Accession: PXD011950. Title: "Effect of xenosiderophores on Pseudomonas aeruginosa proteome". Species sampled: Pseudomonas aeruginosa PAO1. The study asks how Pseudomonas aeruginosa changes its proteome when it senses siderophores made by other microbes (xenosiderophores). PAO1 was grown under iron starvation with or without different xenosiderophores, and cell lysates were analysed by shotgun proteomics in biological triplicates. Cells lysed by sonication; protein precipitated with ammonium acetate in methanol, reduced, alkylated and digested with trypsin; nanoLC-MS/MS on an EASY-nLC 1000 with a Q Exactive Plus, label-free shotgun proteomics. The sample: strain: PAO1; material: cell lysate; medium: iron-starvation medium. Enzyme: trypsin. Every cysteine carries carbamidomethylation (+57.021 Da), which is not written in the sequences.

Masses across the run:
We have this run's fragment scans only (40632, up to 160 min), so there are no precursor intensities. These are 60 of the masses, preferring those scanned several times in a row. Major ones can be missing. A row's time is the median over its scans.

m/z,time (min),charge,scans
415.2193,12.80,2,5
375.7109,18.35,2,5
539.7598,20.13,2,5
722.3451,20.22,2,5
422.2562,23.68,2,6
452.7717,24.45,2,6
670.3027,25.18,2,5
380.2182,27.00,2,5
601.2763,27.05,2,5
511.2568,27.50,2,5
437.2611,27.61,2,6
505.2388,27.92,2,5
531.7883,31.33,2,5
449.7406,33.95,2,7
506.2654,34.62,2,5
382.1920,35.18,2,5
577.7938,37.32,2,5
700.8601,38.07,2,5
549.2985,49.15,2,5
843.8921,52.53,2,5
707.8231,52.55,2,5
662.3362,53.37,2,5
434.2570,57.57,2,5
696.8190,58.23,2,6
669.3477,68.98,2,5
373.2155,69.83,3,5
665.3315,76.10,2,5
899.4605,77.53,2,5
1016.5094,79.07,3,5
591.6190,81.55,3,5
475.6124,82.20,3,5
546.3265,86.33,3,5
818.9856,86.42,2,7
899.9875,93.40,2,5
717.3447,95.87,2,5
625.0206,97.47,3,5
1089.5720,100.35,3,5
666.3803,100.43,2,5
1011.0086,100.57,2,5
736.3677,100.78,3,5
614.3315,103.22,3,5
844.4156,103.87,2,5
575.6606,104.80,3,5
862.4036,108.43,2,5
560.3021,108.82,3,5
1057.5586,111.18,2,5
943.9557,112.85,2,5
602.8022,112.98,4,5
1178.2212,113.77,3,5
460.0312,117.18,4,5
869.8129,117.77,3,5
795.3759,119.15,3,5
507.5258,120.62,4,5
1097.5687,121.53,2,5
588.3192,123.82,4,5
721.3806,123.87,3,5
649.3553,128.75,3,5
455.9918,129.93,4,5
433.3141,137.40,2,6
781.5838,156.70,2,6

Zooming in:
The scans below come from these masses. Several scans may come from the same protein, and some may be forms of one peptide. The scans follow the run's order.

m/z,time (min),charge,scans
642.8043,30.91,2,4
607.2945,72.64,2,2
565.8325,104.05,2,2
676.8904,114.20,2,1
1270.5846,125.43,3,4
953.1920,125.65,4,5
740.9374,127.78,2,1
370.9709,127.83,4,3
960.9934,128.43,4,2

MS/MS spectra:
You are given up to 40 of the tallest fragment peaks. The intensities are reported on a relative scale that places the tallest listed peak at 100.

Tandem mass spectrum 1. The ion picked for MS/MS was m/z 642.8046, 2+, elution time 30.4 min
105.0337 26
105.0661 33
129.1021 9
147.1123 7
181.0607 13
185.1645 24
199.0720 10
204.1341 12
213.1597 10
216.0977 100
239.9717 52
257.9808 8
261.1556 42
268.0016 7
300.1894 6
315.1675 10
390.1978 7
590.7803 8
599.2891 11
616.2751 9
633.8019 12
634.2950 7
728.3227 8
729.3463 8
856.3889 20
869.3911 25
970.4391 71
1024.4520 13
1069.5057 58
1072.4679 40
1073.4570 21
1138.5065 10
Peak annotations: 147.1123: y1, 204.1341: y2, 261.1556: y3, 390.1978: y4, 869.3911: y7, 970.4391: y8, 1069.5057: y9, 599.2891: y10++, 216.0977: b2, 315.1675: b3, 1024.4520: b8, 129.1021: y1-H2O, 590.7803: y10-NH3++, 199.0720: b2-NH3, 633.8019: precursor-H2O++, 634.2950: precursor-NH3++
Top hit: SQVTCRYEGGK
ID confidence: almost certain
Source protein: S-adenosylmethionine synthase (metK, Q9I5Z0)

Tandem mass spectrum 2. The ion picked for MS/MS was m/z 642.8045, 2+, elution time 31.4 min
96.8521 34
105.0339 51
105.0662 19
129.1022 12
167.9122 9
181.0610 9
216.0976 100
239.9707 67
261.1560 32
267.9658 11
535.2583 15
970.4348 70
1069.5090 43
Same precursor as scan 1. Recurring here: scan 1's b2, y3, y8 and y9.
Peak annotations: 261.1560: y3, 970.4348: y8, 1069.5090: y9, 535.2583: y9++, 216.0976: b2, 129.1022: y1-H2O
Top hit: SQVTCRYEGGK
ID confidence: highly likely
Source protein: S-adenosylmethionine synthase (metK, Q9I5Z0)

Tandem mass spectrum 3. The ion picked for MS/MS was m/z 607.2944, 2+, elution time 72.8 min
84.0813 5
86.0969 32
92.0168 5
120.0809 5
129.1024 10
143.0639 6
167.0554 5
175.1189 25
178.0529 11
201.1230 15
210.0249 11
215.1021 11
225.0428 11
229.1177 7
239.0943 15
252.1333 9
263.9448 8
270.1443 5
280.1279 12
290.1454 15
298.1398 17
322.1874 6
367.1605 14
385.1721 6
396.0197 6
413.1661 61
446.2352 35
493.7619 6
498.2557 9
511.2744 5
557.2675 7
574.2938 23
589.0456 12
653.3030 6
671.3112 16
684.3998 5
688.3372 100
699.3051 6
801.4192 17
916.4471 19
Peak annotations: 175.1189: y1, 290.1454: y2, 446.2352: y4, 574.2938: y5, 688.3372: y6, 801.4192: y7, 916.4471: y8, 298.1398: b3, 413.1661: b4, 557.2675: y5-NH3, 671.3112: y6-NH3, 280.1279: b3-H2O, 270.1443: a3, 385.1721: a4, 201.1230: DI-CO internal, 215.1021: VD internal, 229.1177: DI internal, 86.0969: imm L/I
Top hit: [-17.0265]-QSVDINQGVDR
ID confidence: almost certain
Source protein: S-adenosylmethionine synthase (metK, Q9I5Z0)

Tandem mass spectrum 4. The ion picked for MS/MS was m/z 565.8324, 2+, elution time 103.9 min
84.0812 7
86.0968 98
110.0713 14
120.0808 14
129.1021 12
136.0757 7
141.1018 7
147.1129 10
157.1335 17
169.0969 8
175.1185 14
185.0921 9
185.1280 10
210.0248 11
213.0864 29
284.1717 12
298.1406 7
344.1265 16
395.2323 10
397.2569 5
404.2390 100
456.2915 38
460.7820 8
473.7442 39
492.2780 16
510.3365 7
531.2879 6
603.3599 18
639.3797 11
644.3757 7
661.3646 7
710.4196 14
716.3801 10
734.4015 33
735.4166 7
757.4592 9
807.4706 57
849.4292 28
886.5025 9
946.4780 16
Peak annotations: 147.1129: y1, 284.1717: y2, 397.2569: y3, 510.3365: y4, 639.3797: y5, 710.4196: y6, 807.4706: y7, 404.2390: y7++, 460.7820: y8++, 492.2780: b5, 734.4015: b7, 129.1021: y1-H2O, 395.2323: y7-H2O++, 141.1018: PA-CO internal, 169.0969: PA internal, 298.1406: PAE internal, 661.3646: PAELLH internal, 84.0812: imm K-NH3, 86.0968: imm L/I, 110.0713: imm H
Top hit: [-17.0265]-QVLPAELLHK
ID confidence: almost certain
Source protein: S-adenosylmethionine synthase (metK, Q9I5Z0)
Likely interfering peptide: LAPDMFPLAR (2+), giving 175.1185: y1, 185.1280: b2, 456.2915: y4, 603.3599: y5, 849.4292: y7, 946.4780: y8

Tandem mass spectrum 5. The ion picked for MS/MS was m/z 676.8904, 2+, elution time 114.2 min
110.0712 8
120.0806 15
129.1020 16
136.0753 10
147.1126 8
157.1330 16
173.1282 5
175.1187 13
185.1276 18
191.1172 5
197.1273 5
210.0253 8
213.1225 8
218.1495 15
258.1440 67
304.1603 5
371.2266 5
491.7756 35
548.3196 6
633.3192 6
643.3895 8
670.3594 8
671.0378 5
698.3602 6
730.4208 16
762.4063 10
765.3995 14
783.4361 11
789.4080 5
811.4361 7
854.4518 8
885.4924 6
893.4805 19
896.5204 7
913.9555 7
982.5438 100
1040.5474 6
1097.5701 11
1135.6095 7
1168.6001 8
Peak annotations: 147.1126: y1, 218.1495: y2, 885.4924: y7, 982.5438: y8, 491.7756: y8++, 548.3196: y9++, 258.1440: b3, 371.2266: b4, 129.1020: y1-H2O, 765.3995: PWLRPD internal
Top hit: SGLLPWLRPDAK
ID confidence: highly likely
Source protein: S-adenosylmethionine synthase (metK, Q9I5Z0)

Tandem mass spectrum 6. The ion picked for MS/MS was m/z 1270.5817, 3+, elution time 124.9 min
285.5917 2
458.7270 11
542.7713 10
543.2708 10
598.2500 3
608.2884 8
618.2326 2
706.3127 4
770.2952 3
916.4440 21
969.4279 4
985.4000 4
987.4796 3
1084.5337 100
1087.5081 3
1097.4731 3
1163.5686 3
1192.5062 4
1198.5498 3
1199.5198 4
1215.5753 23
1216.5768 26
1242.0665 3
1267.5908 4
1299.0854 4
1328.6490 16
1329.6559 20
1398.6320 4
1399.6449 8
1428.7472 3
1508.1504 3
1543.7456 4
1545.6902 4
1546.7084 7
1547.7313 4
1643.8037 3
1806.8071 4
Peak annotations: 706.3127: y5, 916.4440: y7, 458.7270: y7++, 987.4796: y8, 1084.5337: y9, 542.7713: y9++, 1215.5753: y10, 608.2884: y10++, 1328.6490: y11, 1643.8037: y14, 969.4279: b10, 1267.5908: b13, 1398.6320: b14, 1545.6902: b15, 1198.5498: y10-NH3, 598.2500: PEDQGA internal, 543.2708: y9++ isotope, 1216.5768: y10 isotope, 1329.6559: y11 isotope
Top hit: AKPEDQGAGDQGLMFGYASNETDVLMPAPICFSHR
ID confidence: highly likely
Source protein: S-adenosylmethionine synthase (metK, Q9I5Z0)

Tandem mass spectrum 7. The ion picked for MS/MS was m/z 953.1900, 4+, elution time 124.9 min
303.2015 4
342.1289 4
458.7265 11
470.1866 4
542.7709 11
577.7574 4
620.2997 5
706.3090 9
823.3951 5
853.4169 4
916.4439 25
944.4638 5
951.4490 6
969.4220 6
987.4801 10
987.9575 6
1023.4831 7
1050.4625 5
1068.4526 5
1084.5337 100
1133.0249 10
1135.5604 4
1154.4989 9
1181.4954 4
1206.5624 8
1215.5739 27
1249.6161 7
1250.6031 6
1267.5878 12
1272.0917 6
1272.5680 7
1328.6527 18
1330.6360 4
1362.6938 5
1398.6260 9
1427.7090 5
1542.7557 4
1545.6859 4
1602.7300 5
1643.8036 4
The same neutral mass as scan 6, in a different charge state and at about the same time. The peaks in common include scan 6's y7, y7++, y8, y9, y9++, y10, y11 and y14.
Peak annotations: 706.3090: y5, 916.4439: y7, 458.7265: y7++, 987.4801: y8, 1084.5337: y9, 542.7709: y9++, 1215.5739: y10, 1328.6527: y11, 1427.7090: y12, 1542.7557: y13, 1643.8036: y14, 1133.0249: y20++, 1206.5624: y21++, 1272.0917: y22++, 969.4220: b10, 1154.4989: b12, 577.7574: b12++, 1267.5878: b13, 1398.6260: b14, 1545.6859: b15, 1602.7300: b16, 342.1289: PED internal, 470.1866: PEDQ internal
Top hit: AKPEDQGAGDQGLMFGYASNETDVLMPAPICFSHR
ID confidence: highly likely
Source protein: S-adenosylmethionine synthase (metK, Q9I5Z0)

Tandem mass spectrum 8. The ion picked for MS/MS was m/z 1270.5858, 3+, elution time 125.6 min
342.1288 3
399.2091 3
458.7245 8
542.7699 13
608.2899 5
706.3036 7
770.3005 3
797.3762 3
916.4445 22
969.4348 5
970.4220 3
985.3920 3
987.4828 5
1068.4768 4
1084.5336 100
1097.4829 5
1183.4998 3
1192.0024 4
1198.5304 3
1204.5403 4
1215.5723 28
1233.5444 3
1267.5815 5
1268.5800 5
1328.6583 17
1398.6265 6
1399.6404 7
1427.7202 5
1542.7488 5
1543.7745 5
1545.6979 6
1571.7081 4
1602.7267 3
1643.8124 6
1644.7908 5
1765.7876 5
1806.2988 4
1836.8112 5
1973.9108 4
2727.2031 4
Same neutral mass as scan 7, at another charge. Recurring here: scan 7's y8, y9, y9++, y10, y11, y12, y13 and y14.
Peak annotations: 399.2091: y3, 706.3036: y5, 916.4445: y7, 458.7245: y7++, 987.4828: y8, 1084.5336: y9, 542.7699: y9++, 1215.5723: y10, 608.2899: y10++, 1328.6583: y11, 1427.7202: y12, 1542.7488: y13, 1643.8124: y14, 1973.9108: y17, 797.3762: b8, 969.4348: b10, 1097.4829: b11, 1267.5815: b13, 1398.6265: b14, 1545.6979: b15, 1602.7267: b16, 1765.7876: b17, 1836.8112: b18, 1192.0024: b23++, 1183.4998: b23-NH3++, 342.1288: PED internal, 1268.5800: b13 isotope, 1399.6404: b14 isotope
Top hit: AKPEDQGAGDQGLMFGYASNETDVLMPAPICFSHR
ID confidence: almost certain
Source protein: S-adenosylmethionine synthase (metK, Q9I5Z0)

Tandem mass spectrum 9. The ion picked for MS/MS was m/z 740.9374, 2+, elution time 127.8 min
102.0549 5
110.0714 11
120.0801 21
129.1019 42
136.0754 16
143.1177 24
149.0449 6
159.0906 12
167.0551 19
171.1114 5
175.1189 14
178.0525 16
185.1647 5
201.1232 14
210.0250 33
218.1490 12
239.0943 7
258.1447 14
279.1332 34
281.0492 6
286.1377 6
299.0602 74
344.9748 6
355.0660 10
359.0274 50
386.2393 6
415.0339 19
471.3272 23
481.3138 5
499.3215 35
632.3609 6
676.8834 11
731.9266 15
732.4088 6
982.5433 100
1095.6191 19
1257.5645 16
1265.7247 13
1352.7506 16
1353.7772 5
Relative to scan 5, this peptide measures about 128.09 Da heavier. The peaks in common include scan 5's y2 and y8. Shifted by that mass: scan 5's b3 to 386.2393 (b4 here), b4 to 499.3215 (b5 here).
Peak annotations: 218.1490: y2, 982.5433: y8, 1095.6191: y9, 1265.7247: y11, 1352.7506: y12, 676.8834: y12++, 386.2393: b4, 499.3215: b5, 632.3609: b11++, 129.1019: y1-H2O, 201.1232: y2-NH3, 481.3138: b5-H2O, 471.3272: a5, 731.9266: precursor-H2O++, 258.1447: SGL internal, 159.0906: imm W
Top hit: KSGLLPWLRPDAK
ID confidence: highly likely
Source protein: S-adenosylmethionine synthase (metK, Q9I5Z0)

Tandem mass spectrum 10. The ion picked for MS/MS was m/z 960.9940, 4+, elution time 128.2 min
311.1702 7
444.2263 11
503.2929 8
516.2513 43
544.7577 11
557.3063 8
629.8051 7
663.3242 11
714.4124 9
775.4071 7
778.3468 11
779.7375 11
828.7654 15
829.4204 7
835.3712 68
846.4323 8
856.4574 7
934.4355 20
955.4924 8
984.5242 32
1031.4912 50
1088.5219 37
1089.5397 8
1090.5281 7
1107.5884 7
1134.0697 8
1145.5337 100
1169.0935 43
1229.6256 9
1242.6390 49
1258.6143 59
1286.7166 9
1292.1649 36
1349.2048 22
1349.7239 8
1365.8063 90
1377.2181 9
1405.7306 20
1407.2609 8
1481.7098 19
Peak annotations: 503.2929: y5, 663.3242: y6, 778.3468: y7, 835.3712: y8, 934.4355: y9, 1031.4912: y10, 516.2513: y10++, 1088.5219: y11, 544.7577: y11++, 1145.5337: y12, 1258.6143: y13, 629.8051: y13++, 984.5242: b17++, 1169.0935: b21++, 779.7375: b21+++, 1242.6390: b22++, 828.7654: b22+++, 1292.1649: b23++, 1377.2181: b25++, 1405.7306: b26++, 829.4204: y17-H2O++, 311.1702: GGPV internal
Top hit: [-17.0265]-QVLPAELLHKDTQFHINPTGNFVIGGPVGDCGLTGR
ID confidence: highly likely
Source protein: S-adenosylmethionine synthase (metK, Q9I5Z0)

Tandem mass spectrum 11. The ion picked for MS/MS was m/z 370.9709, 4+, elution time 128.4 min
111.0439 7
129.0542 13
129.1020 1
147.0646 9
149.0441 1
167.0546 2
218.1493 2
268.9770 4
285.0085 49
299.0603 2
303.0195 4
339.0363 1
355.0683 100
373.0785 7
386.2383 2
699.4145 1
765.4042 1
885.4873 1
Relative to scan 5, this peptide measures about 128.09 Da heavier. The peaks in common include that scan's y2 and y7. Shifted by that mass: that scan's b3 to 386.2383 (b4 here).
Peak annotations: 218.1493: y2, 699.4145: y6, 885.4873: y7, 386.2383: b4, 129.1020: y1-H2O
Top hit: KSGLLPWLRPDAK
ID confidence: highly likely
Source protein: S-adenosylmethionine synthase (metK, Q9I5Z0)

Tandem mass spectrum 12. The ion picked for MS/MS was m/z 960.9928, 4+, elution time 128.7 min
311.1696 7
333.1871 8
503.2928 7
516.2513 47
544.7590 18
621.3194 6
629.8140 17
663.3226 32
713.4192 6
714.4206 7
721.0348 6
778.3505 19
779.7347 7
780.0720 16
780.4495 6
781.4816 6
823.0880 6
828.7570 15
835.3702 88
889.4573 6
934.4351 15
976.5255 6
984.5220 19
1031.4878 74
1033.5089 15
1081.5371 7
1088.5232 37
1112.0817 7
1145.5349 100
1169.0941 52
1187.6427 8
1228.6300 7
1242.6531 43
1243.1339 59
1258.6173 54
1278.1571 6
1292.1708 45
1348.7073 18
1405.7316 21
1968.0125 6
The same precursor as scan 10. Recurring here: scan 10's y9, y10, y10++, y11, y11++, y12, y13 and y13++.
Peak annotations: 333.1871: y3, 503.2928: y5, 663.3226: y6, 778.3505: y7, 835.3702: y8, 934.4351: y9, 1031.4878: y10, 516.2513: y10++, 1088.5232: y11, 544.7590: y11++, 1145.5349: y12, 1258.6173: y13, 629.8140: y13++, 621.3194: b6, 1968.0125: b17, 984.5220: b17++, 1112.0817: b20++, 1169.0941: b21++, 779.7347: b21+++, 828.7570: b22+++, 1292.1708: b23++, 1348.7073: b24++, 1405.7316: b26++, 311.1696: GGPV internal, 780.0720: b21+++ isotope
Top hit: [-17.0265]-QVLPAELLHKDTQFHINPTGNFVIGGPVGDCGLTGR
ID confidence: highly likely
Source protein: S-adenosylmethionine synthase (metK, Q9I5Z0)

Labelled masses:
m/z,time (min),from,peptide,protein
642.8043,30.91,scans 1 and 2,SQVTCRYEGGK,metK
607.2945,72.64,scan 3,[-17.0265]-QSVDINQGVDR,metK
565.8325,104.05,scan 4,[-17.0265]-QVLPAELLHK,metK
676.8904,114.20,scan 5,SGLLPWLRPDAK,metK
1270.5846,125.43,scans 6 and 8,AKPEDQGAGDQGLMFGYASNETDVLMPAPICFSHR,metK
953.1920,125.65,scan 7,AKPEDQGAGDQGLMFGYASNETDVLMPAPICFSHR,metK
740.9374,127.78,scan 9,KSGLLPWLRPDAK,metK
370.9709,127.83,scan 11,KSGLLPWLRPDAK,metK
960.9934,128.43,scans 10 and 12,[-17.0265]-QVLPAELLHKDTQFHINPTGNFVIGGPVGDCGLTGR,metK

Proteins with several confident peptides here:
- Scans 1, 2, 3, 4, 5, 6, 7, 8, 9, 10, 11 and 12: 7 peptides of S-adenosylmethionine synthase (metK, Q9I5Z0). These scans cover residues 100-145, 155-178 and 211-246 of its 396 residues.